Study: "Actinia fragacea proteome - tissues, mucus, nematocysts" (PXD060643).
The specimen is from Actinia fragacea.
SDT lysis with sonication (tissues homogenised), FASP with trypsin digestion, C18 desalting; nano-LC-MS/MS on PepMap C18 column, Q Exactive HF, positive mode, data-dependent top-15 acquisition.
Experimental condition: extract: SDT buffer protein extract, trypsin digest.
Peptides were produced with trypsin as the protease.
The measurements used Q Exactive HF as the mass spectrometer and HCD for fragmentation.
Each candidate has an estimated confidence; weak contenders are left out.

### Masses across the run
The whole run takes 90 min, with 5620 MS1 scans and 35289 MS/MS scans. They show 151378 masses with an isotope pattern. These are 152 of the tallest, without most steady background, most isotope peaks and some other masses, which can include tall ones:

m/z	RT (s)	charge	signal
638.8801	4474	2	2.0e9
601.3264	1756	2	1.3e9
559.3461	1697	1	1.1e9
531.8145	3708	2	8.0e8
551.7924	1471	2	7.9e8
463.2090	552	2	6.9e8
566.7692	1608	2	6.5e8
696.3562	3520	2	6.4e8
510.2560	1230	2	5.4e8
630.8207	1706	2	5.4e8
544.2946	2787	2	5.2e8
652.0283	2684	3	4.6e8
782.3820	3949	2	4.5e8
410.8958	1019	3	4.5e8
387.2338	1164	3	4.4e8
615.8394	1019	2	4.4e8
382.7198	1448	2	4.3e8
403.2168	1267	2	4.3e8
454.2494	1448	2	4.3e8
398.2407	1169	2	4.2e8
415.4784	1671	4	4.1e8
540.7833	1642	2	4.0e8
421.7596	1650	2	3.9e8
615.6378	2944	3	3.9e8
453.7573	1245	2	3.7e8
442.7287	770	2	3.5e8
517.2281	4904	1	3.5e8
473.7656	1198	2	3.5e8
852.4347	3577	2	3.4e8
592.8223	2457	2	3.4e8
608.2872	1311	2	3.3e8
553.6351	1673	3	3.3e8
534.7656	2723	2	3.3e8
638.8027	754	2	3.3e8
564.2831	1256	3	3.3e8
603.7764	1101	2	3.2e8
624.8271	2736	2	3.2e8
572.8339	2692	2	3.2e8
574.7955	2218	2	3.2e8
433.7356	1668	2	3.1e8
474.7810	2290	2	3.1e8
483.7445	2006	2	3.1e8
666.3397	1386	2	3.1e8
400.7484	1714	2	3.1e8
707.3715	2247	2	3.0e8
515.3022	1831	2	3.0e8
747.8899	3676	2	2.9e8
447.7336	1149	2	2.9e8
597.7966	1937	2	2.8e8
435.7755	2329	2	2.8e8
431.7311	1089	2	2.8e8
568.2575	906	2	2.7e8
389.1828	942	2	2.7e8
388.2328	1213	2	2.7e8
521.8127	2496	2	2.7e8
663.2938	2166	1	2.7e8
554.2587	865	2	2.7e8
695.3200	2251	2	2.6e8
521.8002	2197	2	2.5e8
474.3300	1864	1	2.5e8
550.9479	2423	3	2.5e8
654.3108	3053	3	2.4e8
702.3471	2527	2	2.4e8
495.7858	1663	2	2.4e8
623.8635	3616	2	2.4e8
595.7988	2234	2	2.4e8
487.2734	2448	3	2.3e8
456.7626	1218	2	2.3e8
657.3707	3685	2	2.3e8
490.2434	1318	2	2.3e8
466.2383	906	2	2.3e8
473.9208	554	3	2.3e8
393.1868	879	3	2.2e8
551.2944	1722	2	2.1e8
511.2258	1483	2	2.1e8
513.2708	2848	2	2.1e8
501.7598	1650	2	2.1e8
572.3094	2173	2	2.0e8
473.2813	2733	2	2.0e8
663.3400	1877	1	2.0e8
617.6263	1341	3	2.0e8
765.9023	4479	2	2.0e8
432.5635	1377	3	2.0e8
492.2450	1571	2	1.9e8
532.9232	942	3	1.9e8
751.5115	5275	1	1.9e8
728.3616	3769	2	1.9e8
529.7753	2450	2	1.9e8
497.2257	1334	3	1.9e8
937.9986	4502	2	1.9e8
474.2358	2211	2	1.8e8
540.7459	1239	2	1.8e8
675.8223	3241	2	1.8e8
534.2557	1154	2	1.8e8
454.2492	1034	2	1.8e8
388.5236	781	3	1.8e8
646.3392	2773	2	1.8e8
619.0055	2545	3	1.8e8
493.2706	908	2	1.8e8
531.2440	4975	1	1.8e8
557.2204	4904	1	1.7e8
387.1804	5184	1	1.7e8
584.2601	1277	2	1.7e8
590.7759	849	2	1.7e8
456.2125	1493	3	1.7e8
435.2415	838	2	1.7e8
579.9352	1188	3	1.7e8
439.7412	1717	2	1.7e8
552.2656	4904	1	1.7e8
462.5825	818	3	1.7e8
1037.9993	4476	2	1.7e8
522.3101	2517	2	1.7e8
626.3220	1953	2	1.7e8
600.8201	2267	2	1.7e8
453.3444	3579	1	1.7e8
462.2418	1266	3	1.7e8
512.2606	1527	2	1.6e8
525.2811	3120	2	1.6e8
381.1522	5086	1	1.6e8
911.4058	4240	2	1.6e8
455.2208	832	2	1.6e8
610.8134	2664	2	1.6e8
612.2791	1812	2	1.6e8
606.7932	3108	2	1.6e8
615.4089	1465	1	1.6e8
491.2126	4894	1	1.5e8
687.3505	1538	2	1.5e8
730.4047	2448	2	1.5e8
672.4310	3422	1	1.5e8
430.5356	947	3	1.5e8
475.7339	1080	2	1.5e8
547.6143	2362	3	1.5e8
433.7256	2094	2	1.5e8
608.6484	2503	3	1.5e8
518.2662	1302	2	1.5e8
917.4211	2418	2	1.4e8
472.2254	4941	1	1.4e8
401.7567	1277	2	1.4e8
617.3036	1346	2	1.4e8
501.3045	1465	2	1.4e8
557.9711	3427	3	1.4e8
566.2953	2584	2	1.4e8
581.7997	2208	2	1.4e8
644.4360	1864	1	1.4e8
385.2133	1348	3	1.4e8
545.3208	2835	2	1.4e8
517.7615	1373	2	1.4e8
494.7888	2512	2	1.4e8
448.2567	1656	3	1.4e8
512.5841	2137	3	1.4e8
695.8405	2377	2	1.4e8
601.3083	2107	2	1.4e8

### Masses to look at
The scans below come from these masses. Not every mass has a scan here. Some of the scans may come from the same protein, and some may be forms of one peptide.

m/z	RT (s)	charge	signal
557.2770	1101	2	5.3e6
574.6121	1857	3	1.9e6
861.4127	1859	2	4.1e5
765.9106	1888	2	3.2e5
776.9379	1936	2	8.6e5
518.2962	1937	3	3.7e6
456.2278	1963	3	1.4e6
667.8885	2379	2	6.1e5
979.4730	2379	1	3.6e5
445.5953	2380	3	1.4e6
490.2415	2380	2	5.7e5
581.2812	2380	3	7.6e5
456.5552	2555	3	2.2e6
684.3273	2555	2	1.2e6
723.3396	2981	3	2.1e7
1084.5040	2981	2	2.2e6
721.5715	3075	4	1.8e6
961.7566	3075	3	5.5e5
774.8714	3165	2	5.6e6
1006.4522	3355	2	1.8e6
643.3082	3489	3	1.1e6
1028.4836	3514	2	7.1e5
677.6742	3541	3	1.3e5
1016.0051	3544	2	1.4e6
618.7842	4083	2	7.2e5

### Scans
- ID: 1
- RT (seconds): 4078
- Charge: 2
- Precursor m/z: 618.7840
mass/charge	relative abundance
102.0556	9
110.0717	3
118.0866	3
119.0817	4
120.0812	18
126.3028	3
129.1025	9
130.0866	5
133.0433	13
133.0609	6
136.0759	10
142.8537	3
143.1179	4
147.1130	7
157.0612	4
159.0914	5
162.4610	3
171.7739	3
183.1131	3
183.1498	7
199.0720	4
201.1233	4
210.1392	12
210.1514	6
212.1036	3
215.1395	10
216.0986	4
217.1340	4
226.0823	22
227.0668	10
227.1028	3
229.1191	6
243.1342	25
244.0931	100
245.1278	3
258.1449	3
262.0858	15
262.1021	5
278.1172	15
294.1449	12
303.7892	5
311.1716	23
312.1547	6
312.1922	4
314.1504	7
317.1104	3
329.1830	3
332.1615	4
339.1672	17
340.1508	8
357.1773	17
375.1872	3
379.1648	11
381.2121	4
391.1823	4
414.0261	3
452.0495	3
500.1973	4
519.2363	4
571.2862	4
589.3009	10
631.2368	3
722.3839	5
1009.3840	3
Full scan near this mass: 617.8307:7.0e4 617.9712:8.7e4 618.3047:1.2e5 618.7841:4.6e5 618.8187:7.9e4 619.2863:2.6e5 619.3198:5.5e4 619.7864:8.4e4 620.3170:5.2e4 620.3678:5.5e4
Matched peaks: no ion series assigned
Suggested sequence: unidentified

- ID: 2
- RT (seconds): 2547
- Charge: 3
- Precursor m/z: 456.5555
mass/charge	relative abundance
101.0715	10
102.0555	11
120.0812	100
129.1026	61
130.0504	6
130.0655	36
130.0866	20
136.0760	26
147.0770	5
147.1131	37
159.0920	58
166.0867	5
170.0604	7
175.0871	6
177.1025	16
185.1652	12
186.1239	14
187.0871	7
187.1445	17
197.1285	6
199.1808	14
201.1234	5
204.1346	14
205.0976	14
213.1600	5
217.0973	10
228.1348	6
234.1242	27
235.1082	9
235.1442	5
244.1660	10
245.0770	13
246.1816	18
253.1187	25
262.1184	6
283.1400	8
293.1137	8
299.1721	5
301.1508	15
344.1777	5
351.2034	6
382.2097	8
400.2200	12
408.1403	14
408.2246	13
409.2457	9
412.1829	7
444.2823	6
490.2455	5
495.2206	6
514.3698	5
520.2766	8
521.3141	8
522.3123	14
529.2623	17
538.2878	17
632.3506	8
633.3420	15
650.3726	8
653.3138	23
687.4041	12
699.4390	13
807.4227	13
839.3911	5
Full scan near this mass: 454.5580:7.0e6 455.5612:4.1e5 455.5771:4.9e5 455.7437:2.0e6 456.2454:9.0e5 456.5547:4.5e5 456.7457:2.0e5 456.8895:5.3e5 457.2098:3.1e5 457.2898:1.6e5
Matched peaks: 102.0555 (immonium E) | 129.1026 (y1-H2O) | 130.0866 (y1-NH3) | 136.0760 (immonium Y) | 147.1131 (y1) | 159.0920 (immonium W) | 246.1816 (y2) | 283.1400 (b3-H2O) | 301.1508 (b3) | 382.2097 (b4-H2O) | 400.2200 (b4) | 408.1403 (int. DEY) | 409.2457 (y3) | 520.2766 (y4-H2O) | 529.2623 (b5) | 538.2878 (y4) | 653.3138 (y5) | 839.3911 (y6)
Suggested sequence: N(deam)GKVEWDEYVK (0.98)

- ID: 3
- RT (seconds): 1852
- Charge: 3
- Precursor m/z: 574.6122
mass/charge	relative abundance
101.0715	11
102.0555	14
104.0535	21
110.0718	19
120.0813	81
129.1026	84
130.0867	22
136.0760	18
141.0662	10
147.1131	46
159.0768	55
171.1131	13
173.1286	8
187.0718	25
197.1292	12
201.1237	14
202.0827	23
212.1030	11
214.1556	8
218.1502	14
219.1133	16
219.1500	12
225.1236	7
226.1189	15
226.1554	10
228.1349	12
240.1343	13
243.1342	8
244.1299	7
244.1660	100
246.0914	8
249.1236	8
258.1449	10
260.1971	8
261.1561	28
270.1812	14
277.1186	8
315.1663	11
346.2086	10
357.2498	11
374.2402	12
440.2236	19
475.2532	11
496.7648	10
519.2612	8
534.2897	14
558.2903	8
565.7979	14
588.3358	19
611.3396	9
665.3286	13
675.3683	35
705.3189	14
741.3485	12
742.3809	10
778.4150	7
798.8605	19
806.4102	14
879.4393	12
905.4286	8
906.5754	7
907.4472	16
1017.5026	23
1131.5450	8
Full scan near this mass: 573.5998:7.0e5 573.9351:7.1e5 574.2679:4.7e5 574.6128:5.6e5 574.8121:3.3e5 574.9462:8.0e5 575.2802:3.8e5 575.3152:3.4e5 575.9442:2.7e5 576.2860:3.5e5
Matched peaks: 101.0715 (immonium Q) | 102.0555 (immonium E) | 104.0535 (immonium M) | 120.0813 (immonium F) | 129.1026 (y1-H2O) | 130.0867 (y1-NH3) | 147.1131 (y1) | 159.0768 (a2) | 187.0718 (b2) | 201.1237 (y2-NH3) | 218.1502 (y2) | 346.2086 (y3) | 475.2532 (y4) | 588.3358 (y5) | 675.3683 (y6) | 705.3189 (b6) | 806.4102 (y7) | 1017.5026 (y9) | 1131.5450 (y10)
Suggested sequence: DAFEKNPNMSLEQAK (0.99)

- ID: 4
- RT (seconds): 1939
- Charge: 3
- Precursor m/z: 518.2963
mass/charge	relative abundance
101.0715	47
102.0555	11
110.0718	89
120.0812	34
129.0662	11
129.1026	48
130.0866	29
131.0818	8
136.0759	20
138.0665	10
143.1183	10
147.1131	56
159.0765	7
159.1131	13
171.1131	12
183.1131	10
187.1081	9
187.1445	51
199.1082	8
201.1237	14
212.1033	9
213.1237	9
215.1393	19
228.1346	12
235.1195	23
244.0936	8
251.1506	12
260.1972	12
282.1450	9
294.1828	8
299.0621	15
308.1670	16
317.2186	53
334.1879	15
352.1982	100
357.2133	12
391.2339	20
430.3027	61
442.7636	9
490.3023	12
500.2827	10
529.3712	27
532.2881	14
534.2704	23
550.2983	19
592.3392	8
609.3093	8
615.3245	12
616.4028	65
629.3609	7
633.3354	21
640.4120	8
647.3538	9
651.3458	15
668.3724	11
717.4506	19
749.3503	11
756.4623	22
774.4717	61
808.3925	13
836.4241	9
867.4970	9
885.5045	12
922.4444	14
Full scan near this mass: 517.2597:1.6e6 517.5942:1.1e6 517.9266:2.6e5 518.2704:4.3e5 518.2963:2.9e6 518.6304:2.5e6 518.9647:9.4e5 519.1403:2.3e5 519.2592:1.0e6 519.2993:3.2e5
Matched peaks: 101.0715 (immonium Q) | 110.0718 (immonium H) | 129.1026 (y1-H2O) | 130.0866 (y1-NH3) | 131.0818 (int. GT-CO) | 143.1183 (int. LG-CO) | 147.1131 (y1) | 159.0765 (int. GT) | 159.1131 (y3 2+) | 171.1131 (int. LG) | 187.1081 (int. SV) | 187.1445 (a2) | 199.1082 (int. PT) | 215.1393 (b2) | 235.1195 (int. HP) | 251.1506 (int. LH) | 260.1972 (y2) | 317.2186 (y3) | 334.1879 (b3-H2O) | 352.1982 (b3) | 357.2133 (int. SVLG) | 430.3027 (y4) | 442.7636 (y9-H2O 2+) | 529.3712 (y5) | 532.2881 (b5-H2O) | 550.2983 (b5) | 592.3392 (y12-H2O 2+) | 616.4028 (y6) | 633.3354 (b6-H2O) | 651.3458 (b6) | 717.4506 (y7) | 756.4623 (y8-H2O) | 774.4717 (y8) | 836.4241 (b8) | 885.5045 (y9-NH3)
Suggested sequence: TLHPTTQGTSVLGIK (0.99)

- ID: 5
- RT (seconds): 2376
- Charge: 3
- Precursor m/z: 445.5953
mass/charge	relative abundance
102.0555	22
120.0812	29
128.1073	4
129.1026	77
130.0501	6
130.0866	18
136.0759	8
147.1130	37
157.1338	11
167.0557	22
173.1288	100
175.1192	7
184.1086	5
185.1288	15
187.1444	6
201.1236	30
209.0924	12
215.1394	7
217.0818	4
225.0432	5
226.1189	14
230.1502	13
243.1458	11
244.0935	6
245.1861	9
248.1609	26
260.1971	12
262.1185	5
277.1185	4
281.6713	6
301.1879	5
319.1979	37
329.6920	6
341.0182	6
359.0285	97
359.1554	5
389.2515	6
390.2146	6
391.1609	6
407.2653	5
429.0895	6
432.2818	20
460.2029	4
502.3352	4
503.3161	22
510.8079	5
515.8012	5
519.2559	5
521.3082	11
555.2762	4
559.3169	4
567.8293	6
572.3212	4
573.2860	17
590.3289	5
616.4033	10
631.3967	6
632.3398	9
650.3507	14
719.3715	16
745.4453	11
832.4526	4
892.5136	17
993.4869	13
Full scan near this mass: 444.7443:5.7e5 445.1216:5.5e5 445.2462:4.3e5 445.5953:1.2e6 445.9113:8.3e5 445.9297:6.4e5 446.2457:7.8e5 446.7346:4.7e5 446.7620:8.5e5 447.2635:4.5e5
Matched peaks: 102.0555 (immonium E) | 120.0812 (immonium F) | 129.1026 (y1-H2O) | 130.0866 (y1-NH3) | 147.1130 (y1) | 157.1338 (int. LA-CO) | 173.1288 (a2) | 185.1288 (int. LA) | 201.1236 (b2) | 230.1502 (y2-H2O) | 243.1458 (int. NK) | 248.1609 (y2) | 277.1185 (int. FE) | 301.1879 (y3-H2O) | 319.1979 (y3) | 390.2146 (int. NKF) | 432.2818 (y4) | 503.3161 (y5) | 510.8079 (y9 2+) | 519.2559 (int. NKFE) | 559.3169 (y10-NH3 2+) | 567.8293 (y10 2+) | 572.3212 (b5-H2O) | 590.3289 (b5) | 616.4033 (y6) | 719.3715 (b6) | 745.4453 (y7) | 832.4526 (b7) | 892.5136 (y8)
Suggested sequence: SLNKFELAIATK (0.99)

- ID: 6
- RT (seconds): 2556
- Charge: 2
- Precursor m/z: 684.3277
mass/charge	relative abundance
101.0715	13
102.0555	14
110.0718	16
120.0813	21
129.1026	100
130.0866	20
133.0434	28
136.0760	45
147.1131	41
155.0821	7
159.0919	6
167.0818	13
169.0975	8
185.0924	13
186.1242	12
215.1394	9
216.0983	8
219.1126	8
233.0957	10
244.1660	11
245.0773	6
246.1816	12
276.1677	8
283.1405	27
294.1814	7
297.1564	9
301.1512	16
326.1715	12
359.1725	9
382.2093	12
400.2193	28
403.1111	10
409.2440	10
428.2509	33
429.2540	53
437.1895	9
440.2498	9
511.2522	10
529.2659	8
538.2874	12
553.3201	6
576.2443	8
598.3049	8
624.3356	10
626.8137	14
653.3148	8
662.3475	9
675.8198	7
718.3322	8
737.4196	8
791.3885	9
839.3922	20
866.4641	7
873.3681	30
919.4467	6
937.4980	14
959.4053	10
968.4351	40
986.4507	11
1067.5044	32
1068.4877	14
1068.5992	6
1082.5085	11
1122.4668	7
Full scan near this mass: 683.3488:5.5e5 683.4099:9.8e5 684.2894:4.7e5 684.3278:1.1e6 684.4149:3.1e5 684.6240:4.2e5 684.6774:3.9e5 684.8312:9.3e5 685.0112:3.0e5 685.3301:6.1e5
The same neutral mass as scan 2, in a different charge state and at about the same time. Shared peaks include scan 2's b4, b5, y1, y2, y3, y4, y5 and y6.
Matched peaks: 102.0555 (immonium E) | 129.1026 (y1-H2O) | 130.0866 (y1-NH3) | 136.0760 (immonium Y) | 147.1131 (y1) | 159.0919 (immonium W) | 246.1816 (y2) | 283.1405 (b3-H2O) | 301.1512 (b3) | 382.2093 (b4-H2O) | 400.2193 (b4) | 409.2440 (y3) | 511.2522 (b5-H2O) | 529.2659 (b5) | 538.2874 (y4) | 598.3049 (y9 2+) | 626.8137 (y10 2+) | 653.3148 (y5) | 675.8198 (prec-NH3 2+) | 839.3922 (y6) | 959.4053 (b8) | 968.4351 (y7) | 1067.5044 (y8) | 1122.4668 (b9)
Suggested sequence: N(deam)GKVEWDEYVK (0.99)

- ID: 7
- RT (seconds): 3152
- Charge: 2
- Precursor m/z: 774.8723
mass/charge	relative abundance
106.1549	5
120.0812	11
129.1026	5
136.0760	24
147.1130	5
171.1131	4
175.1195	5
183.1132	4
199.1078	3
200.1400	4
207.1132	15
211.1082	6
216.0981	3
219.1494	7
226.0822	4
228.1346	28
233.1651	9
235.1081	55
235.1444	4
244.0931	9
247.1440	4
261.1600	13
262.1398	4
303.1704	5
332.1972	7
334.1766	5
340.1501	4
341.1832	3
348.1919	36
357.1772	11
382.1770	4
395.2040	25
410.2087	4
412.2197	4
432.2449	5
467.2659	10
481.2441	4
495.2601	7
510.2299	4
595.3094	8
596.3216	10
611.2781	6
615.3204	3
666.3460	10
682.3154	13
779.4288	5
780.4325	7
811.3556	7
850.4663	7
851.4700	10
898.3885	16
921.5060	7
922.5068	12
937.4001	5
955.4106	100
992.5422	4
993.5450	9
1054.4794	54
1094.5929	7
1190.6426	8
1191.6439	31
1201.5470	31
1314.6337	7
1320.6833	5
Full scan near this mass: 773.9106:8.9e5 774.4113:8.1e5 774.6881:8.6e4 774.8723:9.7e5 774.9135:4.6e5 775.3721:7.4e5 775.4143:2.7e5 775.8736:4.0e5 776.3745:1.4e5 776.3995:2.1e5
Matched peaks: 120.0812 (immonium F) | 136.0760 (immonium Y) | 175.1195 (y1) | 207.1132 (a2) | 219.1494 (int. FV-CO) | 233.1651 (int. LF-CO) | 235.1081 (b2) | 247.1440 (int. FV) | 261.1600 (int. LF) | 332.1972 (int. ALF) | 348.1919 (b3) | 395.2040 (y3) | 467.2659 (a4) | 495.2601 (b4) | 510.2299 (y4) | 611.2781 (y5) | 682.3154 (y6) | 811.3556 (y7) | 898.3885 (y8) | 937.4001 (y9-H2O) | 955.4106 (y9) | 1054.4794 (y10) | 1201.5470 (y11) | 1314.6337 (y12)
Suggested sequence: YALFVGSEATDYGR (0.99)

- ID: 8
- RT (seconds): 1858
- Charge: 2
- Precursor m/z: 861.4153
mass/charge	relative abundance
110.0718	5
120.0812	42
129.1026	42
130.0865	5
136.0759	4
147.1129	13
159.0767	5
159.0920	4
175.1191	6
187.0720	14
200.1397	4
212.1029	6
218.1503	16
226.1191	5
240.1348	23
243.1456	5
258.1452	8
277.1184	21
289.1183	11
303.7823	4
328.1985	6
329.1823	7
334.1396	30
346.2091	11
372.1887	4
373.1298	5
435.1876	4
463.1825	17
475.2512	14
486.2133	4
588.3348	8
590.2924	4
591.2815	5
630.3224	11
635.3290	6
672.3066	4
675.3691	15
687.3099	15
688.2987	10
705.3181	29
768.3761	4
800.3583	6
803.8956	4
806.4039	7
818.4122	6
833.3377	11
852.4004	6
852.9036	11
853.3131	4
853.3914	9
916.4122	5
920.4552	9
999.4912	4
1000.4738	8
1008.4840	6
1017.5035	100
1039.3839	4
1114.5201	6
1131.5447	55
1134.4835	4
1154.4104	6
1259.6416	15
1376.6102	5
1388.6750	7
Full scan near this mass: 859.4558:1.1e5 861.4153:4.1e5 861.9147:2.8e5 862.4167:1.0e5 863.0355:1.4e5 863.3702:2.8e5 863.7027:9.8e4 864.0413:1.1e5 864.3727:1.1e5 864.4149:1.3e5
The same neutral mass as scan 3, at another charge and at about the same time. Recurring here: scan 3's y2, y3, y4, y5, y6, y7, y9 and y10.
Matched peaks: 120.0812 (immonium F) | 129.1026 (y1-H2O) | 130.0865 (y1-NH3) | 147.1129 (y1) | 159.0767 (a2) | 187.0720 (b2) | 200.1397 (y2-H2O) | 212.1029 (int. NP) | 218.1503 (y2) | 240.1348 (int. EK-H2O) | 243.1456 (int. KN) | 258.1452 (int. EK) | 277.1184 (int. FE) | 328.1985 (y3-H2O) | 329.1823 (y3-NH3) | 334.1396 (b3) | 346.2091 (y3) | 372.1887 (int. EKN) | 435.1876 (a4) | 463.1825 (b4) | 475.2512 (y4) | 588.3348 (y5) | 591.2815 (b5) | 630.3224 (y11 2+) | 672.3066 (int. PNMSLE) | 675.3691 (y6) | 687.3099 (b6-H2O) | 688.2987 (b6-NH3) | 705.3181 (b6) | 768.3761 (y13 2+) | 803.8956 (y14 2+) | 806.4039 (y7) | 852.4004 (prec-H2O 2+) | 852.9036 (prec-NH3 2+) | 916.4122 (b8) | 920.4552 (y8) | 999.4912 (y9-H2O) | 1000.4738 (y9-NH3) | 1017.5035 (y9) | 1114.5201 (y10-NH3) | 1131.5447 (y10) | 1134.4835 (b10) | 1259.6416 (y11) | 1376.6102 (b12) | 1388.6750 (y12)
Suggested sequence: DAFEKNPNMSLEQAK (0.99)

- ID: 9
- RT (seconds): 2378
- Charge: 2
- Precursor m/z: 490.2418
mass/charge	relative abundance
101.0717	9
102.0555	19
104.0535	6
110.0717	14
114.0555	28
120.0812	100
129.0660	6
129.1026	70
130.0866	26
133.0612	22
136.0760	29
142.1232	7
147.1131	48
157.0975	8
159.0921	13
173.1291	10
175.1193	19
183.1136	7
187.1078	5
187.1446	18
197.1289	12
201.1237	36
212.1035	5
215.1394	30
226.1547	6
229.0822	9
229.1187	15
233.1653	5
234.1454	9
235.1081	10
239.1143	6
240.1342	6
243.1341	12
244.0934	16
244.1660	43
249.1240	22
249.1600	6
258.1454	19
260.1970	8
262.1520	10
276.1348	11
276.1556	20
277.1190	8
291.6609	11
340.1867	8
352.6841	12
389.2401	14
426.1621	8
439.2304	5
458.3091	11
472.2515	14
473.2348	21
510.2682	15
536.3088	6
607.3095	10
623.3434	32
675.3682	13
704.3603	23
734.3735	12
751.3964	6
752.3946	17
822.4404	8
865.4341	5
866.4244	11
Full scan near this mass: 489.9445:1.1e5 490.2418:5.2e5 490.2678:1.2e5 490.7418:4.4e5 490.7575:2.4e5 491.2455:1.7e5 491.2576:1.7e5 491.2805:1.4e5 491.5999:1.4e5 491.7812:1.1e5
Matched peaks: 101.0717 (immonium Q) | 102.0555 (immonium E) | 114.0555 (b1) | 120.0812 (immonium F) | 129.1026 (y1-H2O) | 130.0866 (y1-NH3) | 147.1131 (y1) | 229.0822 (b2) | 258.1454 (y2-H2O) | 276.1556 (y2) | 389.2401 (y3) | 426.1621 (b4-H2O) | 536.3088 (y4) | 623.3434 (y5) | 734.3735 (y6-NH3) | 751.3964 (y6) | 866.4244 (y7)
Suggested sequence: (ac)-ADQSFIEK (0.99)

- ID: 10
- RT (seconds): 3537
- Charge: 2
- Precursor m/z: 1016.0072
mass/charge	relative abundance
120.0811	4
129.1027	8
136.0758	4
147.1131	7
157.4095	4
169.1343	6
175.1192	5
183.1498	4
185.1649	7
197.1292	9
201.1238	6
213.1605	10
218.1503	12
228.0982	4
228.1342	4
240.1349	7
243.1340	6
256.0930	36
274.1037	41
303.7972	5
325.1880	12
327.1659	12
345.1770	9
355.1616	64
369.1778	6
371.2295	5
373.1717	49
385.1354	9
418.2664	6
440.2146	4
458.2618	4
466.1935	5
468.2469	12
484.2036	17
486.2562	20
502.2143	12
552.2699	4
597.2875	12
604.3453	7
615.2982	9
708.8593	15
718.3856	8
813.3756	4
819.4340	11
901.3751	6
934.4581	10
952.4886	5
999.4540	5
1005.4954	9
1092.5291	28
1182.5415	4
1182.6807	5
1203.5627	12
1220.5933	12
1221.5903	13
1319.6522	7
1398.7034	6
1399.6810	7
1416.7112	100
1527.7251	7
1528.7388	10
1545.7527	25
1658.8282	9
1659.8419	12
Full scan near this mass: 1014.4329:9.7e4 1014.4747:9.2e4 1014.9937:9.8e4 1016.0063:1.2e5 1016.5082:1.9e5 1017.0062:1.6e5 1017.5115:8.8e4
Matched peaks: 129.1027 (y1-H2O) | 147.1131 (y1) | 169.1343 (int. PV-CO) | 185.1649 (int. VI-CO) | 197.1292 (int. PV) | 201.1238 (y2-NH3) | 213.1605 (int. VI) | 218.1503 (y2) | 228.1342 (int. VQ) | 243.1340 (int. IE) | 256.0930 (b3-H2O) | 274.1037 (b3) | 325.1880 (int. PVQ) | 345.1770 (a4) | 355.1616 (b4-H2O) | 371.2295 (int. GTVI) | 373.1717 (b4) | 418.2664 (y4) | 458.2618 (a5) | 468.2469 (b5-H2O) | 486.2562 (b5) | 597.2875 (b6-H2O) | 604.3453 (y5) | 615.2982 (b6) | 708.8593 (y13 2+) | 718.3856 (y6) | 819.4340 (y7) | 934.4581 (y8) | 1005.4954 (y9) | 1092.5291 (y10) | 1203.5627 (y11-NH3) | 1220.5933 (y11) | 1221.5903 (y11 isotope) | 1319.6522 (y12) | 1398.7034 (y13-H2O) | 1399.6810 (y13-NH3) | 1416.7112 (y13) | 1527.7251 (y14-H2O) | 1528.7388 (y14-NH3) | 1545.7527 (y14) | 1658.8282 (y15) | 1659.8419 (y15 isotope)
Suggested sequence: DGTVIEPVQSADTNWSIAK (0.99)

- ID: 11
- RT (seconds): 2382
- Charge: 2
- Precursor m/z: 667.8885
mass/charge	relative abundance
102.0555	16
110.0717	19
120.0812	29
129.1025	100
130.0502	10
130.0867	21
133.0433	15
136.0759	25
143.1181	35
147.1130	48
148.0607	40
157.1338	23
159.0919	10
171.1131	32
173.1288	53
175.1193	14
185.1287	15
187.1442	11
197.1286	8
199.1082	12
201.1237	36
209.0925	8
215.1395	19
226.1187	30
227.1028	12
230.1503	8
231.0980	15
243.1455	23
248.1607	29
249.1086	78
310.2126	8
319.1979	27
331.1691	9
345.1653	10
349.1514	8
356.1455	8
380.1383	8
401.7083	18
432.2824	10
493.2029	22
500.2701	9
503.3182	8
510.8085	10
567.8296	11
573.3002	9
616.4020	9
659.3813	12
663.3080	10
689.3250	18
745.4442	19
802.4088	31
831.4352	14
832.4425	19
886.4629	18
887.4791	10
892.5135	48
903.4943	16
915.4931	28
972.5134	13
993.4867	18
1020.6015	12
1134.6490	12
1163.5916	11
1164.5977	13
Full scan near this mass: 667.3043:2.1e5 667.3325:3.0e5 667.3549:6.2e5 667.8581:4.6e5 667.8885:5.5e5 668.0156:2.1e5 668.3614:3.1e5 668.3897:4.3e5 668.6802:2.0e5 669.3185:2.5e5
The same neutral mass as scan 5, in a different charge state and at about the same time. Shared peaks include scan 5's y3, y4, y5, y6, y7, y8, y9 2+ and y10 2+.
Matched peaks: 102.0555 (immonium E) | 120.0812 (immonium F) | 129.1025 (y1-H2O) | 130.0867 (y1-NH3) | 147.1130 (y1) | 173.1288 (a2) | 201.1237 (b2) | 230.1503 (y2-H2O) | 248.1607 (y2) | 319.1979 (y3) | 432.2824 (y4) | 503.3182 (y5) | 510.8085 (y9 2+) | 567.8296 (y10 2+) | 573.3002 (b5-NH3) | 616.4020 (y6) | 745.4442 (y7) | 886.4629 (b8-NH3) | 892.5135 (y8) | 903.4943 (b8) | 1020.6015 (y9) | 1134.6490 (y10)
Suggested sequence: SLNKFELAIATK (0.99)

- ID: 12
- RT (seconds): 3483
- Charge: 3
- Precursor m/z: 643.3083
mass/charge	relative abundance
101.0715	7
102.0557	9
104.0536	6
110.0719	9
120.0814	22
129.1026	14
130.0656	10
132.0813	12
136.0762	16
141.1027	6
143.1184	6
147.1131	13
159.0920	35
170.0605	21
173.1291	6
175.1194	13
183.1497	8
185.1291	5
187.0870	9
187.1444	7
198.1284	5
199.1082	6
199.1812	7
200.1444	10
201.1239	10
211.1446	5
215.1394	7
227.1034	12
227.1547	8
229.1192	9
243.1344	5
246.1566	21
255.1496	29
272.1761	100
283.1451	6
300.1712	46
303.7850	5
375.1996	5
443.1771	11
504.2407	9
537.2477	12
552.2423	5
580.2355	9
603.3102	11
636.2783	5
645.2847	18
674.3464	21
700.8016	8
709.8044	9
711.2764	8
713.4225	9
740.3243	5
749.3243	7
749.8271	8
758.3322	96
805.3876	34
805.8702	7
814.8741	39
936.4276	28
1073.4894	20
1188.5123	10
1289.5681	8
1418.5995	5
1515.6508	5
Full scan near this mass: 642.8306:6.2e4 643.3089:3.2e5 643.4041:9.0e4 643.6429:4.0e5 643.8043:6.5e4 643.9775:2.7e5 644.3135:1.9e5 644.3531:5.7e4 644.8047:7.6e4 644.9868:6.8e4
Matched peaks: 102.0557 (immonium E) | 104.0536 (immonium M) | 110.0719 (immonium H) | 159.0920 (immonium W) | 175.1194 (y1) | 183.1497 (int. LP-CO) | 199.1082 (int. PE-CO) | 201.1239 (int. VE-CO) | 211.1446 (int. LP) | 227.1034 (int. PE) | 229.1192 (int. VE) | 246.1566 (y2) | 272.1761 (a2) | 300.1712 (b2) | 375.1996 (y3) | 443.1771 (int. PETD) | 504.2407 (y4) | 537.2477 (y9 2+) | 580.2355 (int. PETDH) | 603.3102 (y5) | 636.2783 (y11-H2O 2+) | 645.2847 (y11 2+) | 674.3464 (y6) | 700.8016 (y12-H2O 2+) | 709.8044 (y12 2+) | 711.2764 (int. PETDHM) | 749.3243 (y13-H2O 2+) | 749.8271 (y13-H2O 2+ isotope) | 758.3322 (y13 2+) | 805.3876 (y7) | 805.8702 (y14-H2O 2+) | 814.8741 (y14 2+) | 936.4276 (y8) | 1073.4894 (y9) | 1188.5123 (y10) | 1289.5681 (y11) | 1418.5995 (y12) | 1515.6508 (y13)
Suggested sequence: WILPETDHMMAVEEAR (0.99)

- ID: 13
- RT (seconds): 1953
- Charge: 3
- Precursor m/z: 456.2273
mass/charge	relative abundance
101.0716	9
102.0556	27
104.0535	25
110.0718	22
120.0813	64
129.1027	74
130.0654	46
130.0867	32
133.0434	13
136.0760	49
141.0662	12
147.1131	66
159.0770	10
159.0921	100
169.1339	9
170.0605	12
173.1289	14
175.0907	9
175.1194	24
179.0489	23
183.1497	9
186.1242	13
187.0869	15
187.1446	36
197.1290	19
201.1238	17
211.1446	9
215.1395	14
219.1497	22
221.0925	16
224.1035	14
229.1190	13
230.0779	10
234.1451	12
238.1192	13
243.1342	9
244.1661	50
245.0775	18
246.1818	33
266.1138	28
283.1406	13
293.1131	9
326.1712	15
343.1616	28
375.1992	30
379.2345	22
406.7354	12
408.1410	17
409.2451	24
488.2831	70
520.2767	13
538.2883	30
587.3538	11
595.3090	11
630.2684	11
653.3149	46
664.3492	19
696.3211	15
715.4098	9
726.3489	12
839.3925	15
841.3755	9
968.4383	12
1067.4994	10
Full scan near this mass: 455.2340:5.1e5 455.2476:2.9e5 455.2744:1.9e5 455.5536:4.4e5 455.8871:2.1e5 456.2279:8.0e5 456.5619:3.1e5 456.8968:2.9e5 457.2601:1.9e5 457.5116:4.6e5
Against scan 6, this peptide measures about 0.98 Da lighter. Shared peaks include scan 6's y1, y2, y3, y4, y5, y6, y7 and y8.
Matched peaks: 102.0556 (immonium E) | 129.1027 (y1-H2O) | 130.0867 (y1-NH3) | 136.0760 (immonium Y) | 147.1131 (y1) | 159.0921 (immonium W) | 246.1818 (y2) | 283.1406 (b3-NH3) | 408.1410 (int. DEY) | 409.2451 (y3) | 520.2767 (y4-H2O) | 538.2883 (y4) | 653.3149 (y5) | 839.3925 (y6) | 968.4383 (y7) | 1067.4994 (y8)
Suggested sequence: NGKVEWDEYVK (0.99)

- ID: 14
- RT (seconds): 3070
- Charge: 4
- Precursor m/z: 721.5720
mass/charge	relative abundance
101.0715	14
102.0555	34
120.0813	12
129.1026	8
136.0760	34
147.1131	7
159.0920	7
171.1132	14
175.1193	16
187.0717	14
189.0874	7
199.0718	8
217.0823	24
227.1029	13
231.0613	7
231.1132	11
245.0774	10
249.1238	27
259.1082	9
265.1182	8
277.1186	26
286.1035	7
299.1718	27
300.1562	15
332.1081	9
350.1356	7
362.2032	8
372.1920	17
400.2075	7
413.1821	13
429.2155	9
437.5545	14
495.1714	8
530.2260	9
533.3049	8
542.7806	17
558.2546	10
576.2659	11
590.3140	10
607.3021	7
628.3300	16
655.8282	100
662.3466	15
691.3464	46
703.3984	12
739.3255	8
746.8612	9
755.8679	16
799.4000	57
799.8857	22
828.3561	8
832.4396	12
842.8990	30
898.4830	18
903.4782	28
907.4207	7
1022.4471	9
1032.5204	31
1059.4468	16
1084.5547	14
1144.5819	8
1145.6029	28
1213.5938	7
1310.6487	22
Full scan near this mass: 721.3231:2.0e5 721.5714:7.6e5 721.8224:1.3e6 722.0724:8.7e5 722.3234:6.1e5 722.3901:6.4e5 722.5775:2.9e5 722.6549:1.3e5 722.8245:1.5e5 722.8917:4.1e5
Matched peaks: 102.0555 (a1) | 120.0813 (immonium F) | 136.0760 (immonium Y) | 159.0920 (immonium W) | 175.1193 (y1) | 187.0717 (int. GE) | 189.0874 (int. TD-CO) | 199.0718 (int. TD-H2O) | 217.0823 (int. TD) | 227.1029 (int. PE) | 231.0613 (int. DD) | 245.0774 (int. DE) | 249.1238 (a2) | 259.1082 (b2-H2O) | 265.1182 (int. YT) | 277.1186 (b2) | 300.1562 (int. LGE) | 332.1081 (int. TDD) | 350.1356 (int. GEY) | 362.2032 (a3) | 372.1920 (b3-H2O) | 400.2075 (y6 2+) | 413.1821 (int. PEW) | 429.2155 (b4-H2O) | 437.5545 (y10 3+) | 495.1714 (int. YTDD) | 533.3049 (y4) | 542.7806 (y8 2+) | 558.2546 (b5-H2O) | 576.2659 (b5) | 607.3021 (y9 2+) | 655.8282 (y10 2+) | 662.3466 (y5) | 691.3464 (y11 2+) | 739.3255 (b6) | 746.8612 (y12-H2O 2+) | 755.8679 (y12 2+) | 799.4000 (y6) | 842.8990 (y14 2+) | 907.4207 (y15 2+) | 1022.4471 (y17 2+) | 1084.5547 (y8) | 1213.5938 (y9) | 1310.6487 (y10)
Suggested sequence: EFLGEYTDDESSEAPEWVHEETKR (0.99)
Likely co-fragmented peptide: VAQLEAEIDIQSK, 2+, precursor 722.39. Ions: 147.1131 (y1) | 171.1132 (b2) | 299.1718 (b3) | 590.3140 (y5) | 703.3984 (y6) | 832.4396 (y7) | 903.4782 (y8) | 1032.5204 (y9) | 1145.6029 (y10)

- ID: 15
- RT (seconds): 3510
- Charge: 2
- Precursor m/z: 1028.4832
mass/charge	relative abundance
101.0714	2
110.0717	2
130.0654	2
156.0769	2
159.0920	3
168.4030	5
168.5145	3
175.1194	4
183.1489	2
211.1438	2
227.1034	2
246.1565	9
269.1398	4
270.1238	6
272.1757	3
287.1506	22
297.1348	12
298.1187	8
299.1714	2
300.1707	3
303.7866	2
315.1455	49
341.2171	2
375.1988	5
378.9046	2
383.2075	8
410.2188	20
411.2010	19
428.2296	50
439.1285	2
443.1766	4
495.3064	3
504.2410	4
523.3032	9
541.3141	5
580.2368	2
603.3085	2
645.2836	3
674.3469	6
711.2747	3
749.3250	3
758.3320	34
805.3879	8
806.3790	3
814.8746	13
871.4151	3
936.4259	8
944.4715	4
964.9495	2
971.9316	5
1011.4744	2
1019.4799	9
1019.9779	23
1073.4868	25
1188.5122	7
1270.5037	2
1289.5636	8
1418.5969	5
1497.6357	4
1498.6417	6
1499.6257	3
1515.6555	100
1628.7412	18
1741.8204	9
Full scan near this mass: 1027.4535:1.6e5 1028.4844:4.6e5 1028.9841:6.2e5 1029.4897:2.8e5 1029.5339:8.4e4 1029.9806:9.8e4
Against scan 12, the neutral mass is about 128.05 Da heavier. Shared peaks include scan 12's y9, y10, y11, y11 2+, y12, y13, y13 2+ and y14 2+. Shifted by that mass: that scan's b2 to 428.2296 (b3 here).
Matched peaks: 101.0714 (a1) | 110.0717 (immonium H) | 159.0920 (immonium W) | 175.1194 (y1) | 183.1489 (int. LP-CO) | 211.1438 (int. LP) | 227.1034 (int. PE) | 246.1565 (y2) | 272.1757 (int. WI-CO) | 287.1506 (a2) | 297.1348 (b2-H2O) | 298.1187 (b2-NH3) | 300.1707 (int. WI) | 315.1455 (b2) | 375.1988 (y3) | 410.2188 (b3-H2O) | 411.2010 (b3-NH3) | 428.2296 (b3) | 443.1766 (int. PETD) | 504.2410 (y4) | 523.3032 (b4-H2O) | 541.3141 (b4) | 580.2368 (int. PETDH) | 603.3085 (y5) | 645.2836 (y11 2+) | 674.3469 (y6) | 711.2747 (int. PETDHM) | 749.3250 (y13-H2O 2+) | 758.3320 (y13 2+) | 805.3879 (y7) | 814.8746 (y14 2+) | 871.4151 (y15 2+) | 936.4259 (y8) | 1019.4799 (prec-H2O 2+) | 1019.9779 (prec-NH3 2+) | 1073.4868 (y9) | 1188.5122 (y10) | 1289.5636 (y11) | 1418.5969 (y12) | 1497.6357 (y13-H2O) | 1498.6417 (y13-NH3) | 1515.6555 (y13) | 1628.7412 (y14) | 1741.8204 (y15)
Suggested sequence: QWILPETDHMMAVEEAR (0.99)

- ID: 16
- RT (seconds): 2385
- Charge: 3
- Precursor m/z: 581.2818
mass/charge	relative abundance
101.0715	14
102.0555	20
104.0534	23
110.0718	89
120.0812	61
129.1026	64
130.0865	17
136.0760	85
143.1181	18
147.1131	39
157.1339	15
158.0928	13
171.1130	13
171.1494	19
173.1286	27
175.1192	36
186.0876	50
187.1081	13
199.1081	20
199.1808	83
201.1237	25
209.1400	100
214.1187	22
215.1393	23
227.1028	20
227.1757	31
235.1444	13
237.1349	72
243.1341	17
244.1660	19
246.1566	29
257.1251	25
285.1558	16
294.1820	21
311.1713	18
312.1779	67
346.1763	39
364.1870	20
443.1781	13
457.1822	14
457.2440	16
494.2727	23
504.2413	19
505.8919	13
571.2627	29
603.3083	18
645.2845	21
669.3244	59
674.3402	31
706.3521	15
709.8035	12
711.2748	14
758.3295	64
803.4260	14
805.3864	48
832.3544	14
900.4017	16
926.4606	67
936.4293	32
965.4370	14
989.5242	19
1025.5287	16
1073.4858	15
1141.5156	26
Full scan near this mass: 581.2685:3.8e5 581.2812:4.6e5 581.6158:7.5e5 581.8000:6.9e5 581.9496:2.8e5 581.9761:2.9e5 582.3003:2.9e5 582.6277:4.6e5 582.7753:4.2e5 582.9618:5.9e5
Relative to scan 12, this peptide measures about 186.08 Da lighter. Recurring here: that scan's y5, y6, y7, y8, y9, y11 2+, y12 2+ and y13 2+.
Matched peaks: 102.0555 (immonium E) | 104.0534 (immonium M) | 110.0718 (immonium H) | 158.0928 (y1-NH3) | 175.1192 (y1) | 199.1808 (a2) | 227.1757 (b2) | 246.1566 (y2) | 443.1781 (int. PETD) | 504.2413 (y4) | 505.8919 (y13 3+) | 603.3083 (y5) | 645.2845 (y11 2+) | 674.3402 (y6) | 709.8035 (y12 2+) | 711.2748 (int. PETDHM) | 758.3295 (y13 2+) | 805.3864 (y7) | 936.4293 (y8) | 1073.4858 (y9)
Suggested sequence: ILPETDHMMAVEEAR (0.99)

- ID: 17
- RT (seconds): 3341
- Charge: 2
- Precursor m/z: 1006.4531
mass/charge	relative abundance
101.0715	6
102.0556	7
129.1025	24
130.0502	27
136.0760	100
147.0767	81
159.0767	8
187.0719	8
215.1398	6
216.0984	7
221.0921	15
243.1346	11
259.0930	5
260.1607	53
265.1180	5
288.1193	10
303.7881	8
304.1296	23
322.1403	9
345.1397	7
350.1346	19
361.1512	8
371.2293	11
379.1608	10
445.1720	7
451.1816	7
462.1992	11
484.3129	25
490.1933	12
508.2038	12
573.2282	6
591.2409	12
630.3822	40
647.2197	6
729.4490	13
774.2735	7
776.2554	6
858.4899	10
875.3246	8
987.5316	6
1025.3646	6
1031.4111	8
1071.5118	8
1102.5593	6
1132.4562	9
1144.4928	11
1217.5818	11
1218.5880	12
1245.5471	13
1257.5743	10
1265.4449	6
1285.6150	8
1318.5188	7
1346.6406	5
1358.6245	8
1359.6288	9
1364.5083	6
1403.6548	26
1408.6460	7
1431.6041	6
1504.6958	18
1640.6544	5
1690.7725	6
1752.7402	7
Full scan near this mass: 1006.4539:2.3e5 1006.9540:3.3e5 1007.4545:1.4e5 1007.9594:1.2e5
Matched peaks: 101.0715 (immonium Q) | 102.0556 (immonium E) | 130.0502 (y1-NH3) | 136.0760 (immonium Y) | 147.0767 (y1) | 159.0767 (b2) | 187.0719 (int. GE) | 221.0921 (int. YG) | 243.1346 (y2-NH3) | 259.0930 (int. EE) | 260.1607 (y2) | 265.1180 (int. TY) | 288.1193 (int. GET) | 304.1296 (b3-H2O) | 322.1403 (b3) | 345.1397 (int. GETG) | 350.1346 (int. YGE) | 361.1512 (b4-H2O) | 371.2293 (int. KEL) | 379.1608 (b4) | 451.1816 (int. TYGE) | 484.3129 (int. KELL) | 490.1933 (b5-H2O) | 508.2038 (b5) | 591.2409 (b6-H2O) | 630.3822 (y5) | 729.4490 (y6) | 858.4899 (y7) | 987.5316 (y8) | 1025.3646 (b10) | 1102.5593 (y9) | 1217.5818 (y10) | 1218.5880 (y10 isotope) | 1265.4449 (b12-H2O) | 1346.6406 (y11) | 1364.5083 (b13-H2O) | 1403.6548 (y12) | 1504.6958 (y13) | 1690.7725 (y15) | 1752.7402 (b16)
Suggested sequence: GTYGETGEDDEEVKELLQ (0.99)

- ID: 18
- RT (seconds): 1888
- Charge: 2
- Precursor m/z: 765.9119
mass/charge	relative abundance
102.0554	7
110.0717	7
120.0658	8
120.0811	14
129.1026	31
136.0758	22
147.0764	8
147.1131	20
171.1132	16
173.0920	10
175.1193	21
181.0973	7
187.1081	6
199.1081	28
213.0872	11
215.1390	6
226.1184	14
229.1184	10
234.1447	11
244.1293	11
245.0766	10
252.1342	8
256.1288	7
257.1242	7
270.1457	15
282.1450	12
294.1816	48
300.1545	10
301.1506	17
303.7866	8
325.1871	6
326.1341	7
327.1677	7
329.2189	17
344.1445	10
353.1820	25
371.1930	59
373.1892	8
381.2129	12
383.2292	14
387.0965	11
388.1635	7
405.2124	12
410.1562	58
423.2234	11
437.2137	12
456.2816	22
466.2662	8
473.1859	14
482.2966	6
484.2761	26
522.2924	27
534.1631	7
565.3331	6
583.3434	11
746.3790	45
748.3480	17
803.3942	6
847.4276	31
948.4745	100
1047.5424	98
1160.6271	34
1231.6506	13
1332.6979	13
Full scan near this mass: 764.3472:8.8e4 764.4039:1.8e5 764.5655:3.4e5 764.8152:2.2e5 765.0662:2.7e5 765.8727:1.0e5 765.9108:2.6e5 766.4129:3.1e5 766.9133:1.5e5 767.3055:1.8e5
Matched peaks: 171.1132 (a2) | 173.0920 (int. TA) | 175.1193 (y1) | 181.0973 (b2-H2O) | 187.1081 (int. VS) | 199.1081 (b2) | 252.1342 (int. PTA-H2O) | 270.1457 (int. PTA) | 282.1450 (b3-H2O) | 300.1545 (b3) | 301.1506 (int. SNV) | 353.1820 (b4-H2O) | 371.1930 (b4) | 383.2292 (int. PTAI) | 456.2816 (a5) | 466.2662 (b5-H2O) | 482.2966 (int. PTAIV) | 484.2761 (b5) | 565.3331 (b6-H2O) | 583.3434 (b6) | 746.3790 (y7) | 847.4276 (y8) | 948.4745 (y9) | 1047.5424 (y10) | 1160.6271 (y11)
Suggested sequence: TPTAIVTTPSNVSSR (0.99)

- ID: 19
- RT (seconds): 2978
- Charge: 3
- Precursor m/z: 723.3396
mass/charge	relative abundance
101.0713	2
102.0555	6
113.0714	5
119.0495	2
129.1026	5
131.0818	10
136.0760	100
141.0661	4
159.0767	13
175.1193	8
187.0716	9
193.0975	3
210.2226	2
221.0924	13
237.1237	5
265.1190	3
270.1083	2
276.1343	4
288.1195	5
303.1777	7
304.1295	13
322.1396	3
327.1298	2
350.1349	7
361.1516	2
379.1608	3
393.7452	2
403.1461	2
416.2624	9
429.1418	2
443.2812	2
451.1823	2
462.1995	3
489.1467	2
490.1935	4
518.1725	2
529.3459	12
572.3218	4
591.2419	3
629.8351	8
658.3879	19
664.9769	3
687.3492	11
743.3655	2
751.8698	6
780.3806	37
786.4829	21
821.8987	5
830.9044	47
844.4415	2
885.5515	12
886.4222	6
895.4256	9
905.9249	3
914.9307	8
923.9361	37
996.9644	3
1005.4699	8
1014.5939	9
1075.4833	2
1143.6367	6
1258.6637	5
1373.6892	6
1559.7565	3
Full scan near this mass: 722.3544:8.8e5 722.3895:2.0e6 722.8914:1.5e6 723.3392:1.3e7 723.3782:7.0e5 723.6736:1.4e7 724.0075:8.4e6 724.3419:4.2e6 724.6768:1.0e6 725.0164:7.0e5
Compared with scan 17, the neutral mass is about 156.11 Da heavier. Recurring here: that scan's b2, b3 and b4. Shifted by that mass: scan 17's y1 to 303.1777 (y2 here), y2 to 416.2624 (y3 here), y5 to 786.4829 (y6 here), y6 to 885.5515 (y7 here), y7 to 1014.5939 (y8 here).
Matched peaks: 101.0713 (immonium Q) | 102.0555 (immonium E) | 131.0818 (a2) | 136.0760 (immonium Y) | 141.0661 (b2-H2O) | 159.0767 (b2) | 175.1193 (y1) | 187.0716 (int. GE) | 193.0975 (int. YG-CO) | 221.0924 (int. YG) | 237.1237 (int. TY-CO) | 265.1190 (int. TY) | 270.1083 (int. GET-H2O) | 288.1195 (int. GET) | 303.1777 (y2) | 304.1295 (b3-H2O) | 322.1396 (b3) | 350.1349 (int. YGE) | 361.1516 (b4-H2O) | 379.1608 (b4) | 393.7452 (y6 2+) | 403.1461 (int. TGED) | 416.2624 (y3) | 443.2812 (y7 2+) | 451.1823 (int. TYGE) | 489.1467 (int. EDDE) | 490.1935 (b5-H2O) | 529.3459 (y4) | 572.3218 (y9 2+) | 591.2419 (b6-H2O) | 629.8351 (y10 2+) | 658.3879 (y5) | 687.3492 (y11 2+) | 751.8698 (y12 2+) | 780.3806 (y13 2+) | 786.4829 (y6) | 821.8987 (y14-H2O 2+) | 830.9044 (y14 2+) | 885.5515 (y7) | 886.4222 (y15-H2O 2+) | 895.4256 (y15 2+) | 914.9307 (y16-H2O 2+) | 923.9361 (y16 2+) | 996.9644 (y17-NH3 2+) | 1005.4699 (y17 2+) | 1014.5939 (y8) | 1143.6367 (y9) | 1258.6637 (y10) | 1373.6892 (y11) | 1559.7565 (y13)
Suggested sequence: GTYGETGEDDEEVKELLQR (0.99)

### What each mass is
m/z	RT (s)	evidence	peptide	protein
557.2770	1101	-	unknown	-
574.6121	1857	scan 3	DAFEKNPNMSLEQAK	Proteasome subunit beta (A0A6P8J431)
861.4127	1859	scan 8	DAFEKNPNMSLEQAK	Proteasome subunit beta (A0A6P8J431)
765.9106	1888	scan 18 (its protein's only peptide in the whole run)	TPTAIVTTPSNVSSR	Uncharacterized protein LOC116295451 isoform X1 (A0A6P8I2I9) (rests on one peptide)
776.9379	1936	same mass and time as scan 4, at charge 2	TLHPTTQGTSVLGIK	Proteasome subunit beta (A0A6P8J431)
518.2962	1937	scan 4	TLHPTTQGTSVLGIK	Proteasome subunit beta (A0A6P8J431)
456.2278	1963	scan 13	NGKVEWDEYVK	Reticulocalbin-3 (A0A6P8HQ76)
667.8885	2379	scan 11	SLNKFELAIATK	Proteasome subunit beta (A0A6P8J431)
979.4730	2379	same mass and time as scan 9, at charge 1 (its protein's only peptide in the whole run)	(ac)-ADQSFIEK	Endothelin-converting enzyme 2-like (A0A6P8IQE4) (rests on one peptide)
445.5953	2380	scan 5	SLNKFELAIATK	Proteasome subunit beta (A0A6P8J431)
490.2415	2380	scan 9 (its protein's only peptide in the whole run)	(ac)-ADQSFIEK	Endothelin-converting enzyme 2-like (A0A6P8IQE4) (rests on one peptide)
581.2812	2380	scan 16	ILPETDHMMAVEEAR	Reticulocalbin-3 (A0A6P8HQ76)
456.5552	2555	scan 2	N(deam)GKVEWDEYVK	Reticulocalbin-3 (A0A6P8HQ76)
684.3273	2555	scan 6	N(deam)GKVEWDEYVK	Reticulocalbin-3 (A0A6P8HQ76)
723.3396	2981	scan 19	GTYGETGEDDEEVKELLQR	Reticulocalbin-3 (A0A6P8HQ76)
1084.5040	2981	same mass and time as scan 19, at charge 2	GTYGETGEDDEEVKELLQR	Reticulocalbin-3 (A0A6P8HQ76)
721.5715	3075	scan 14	EFLGEYTDDESSEAPEWVHEETKR	Reticulocalbin-3 (A0A6P8HQ76)
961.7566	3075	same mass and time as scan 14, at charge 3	EFLGEYTDDESSEAPEWVHEETKR	Reticulocalbin-3 (A0A6P8HQ76)
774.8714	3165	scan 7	YALFVGSEATDYGR	Reticulocalbin-3 (A0A6P8HQ76)
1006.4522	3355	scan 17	GTYGETGEDDEEVKELLQ	Reticulocalbin-3 (A0A6P8HQ76)
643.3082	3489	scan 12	WILPETDHMMAVEEAR	Reticulocalbin-3 (A0A6P8HQ76)
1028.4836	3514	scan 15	QWILPETDHMMAVEEAR	Reticulocalbin-3 (A0A6P8HQ76)
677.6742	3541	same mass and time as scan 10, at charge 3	DGTVIEPVQSADTNWSIAK	Proteasome subunit beta (A0A6P8J431)
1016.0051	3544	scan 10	DGTVIEPVQSADTNWSIAK	Proteasome subunit beta (A0A6P8J431)
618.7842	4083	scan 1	unknown	-

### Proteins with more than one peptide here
- Scans 2, 6, 7, 12, 13, 14, 15, 16, 17 and 19: 8 peptides of Reticulocalbin-3 (LOC116294961, A0A6P8HQ76, Actinia tenebrosa). These scans cover residues 122-151, 208-231, 251-267 and 290-303 of its 310 residues.
- Scans 3, 4, 5, 8, 10 and 11: 4 peptides of Proteasome subunit beta (LOC116306406, A0A6P8J431, Actinia tenebrosa). These scans cover residues 44-58, 195-209 and 226-256 of its 262 residues.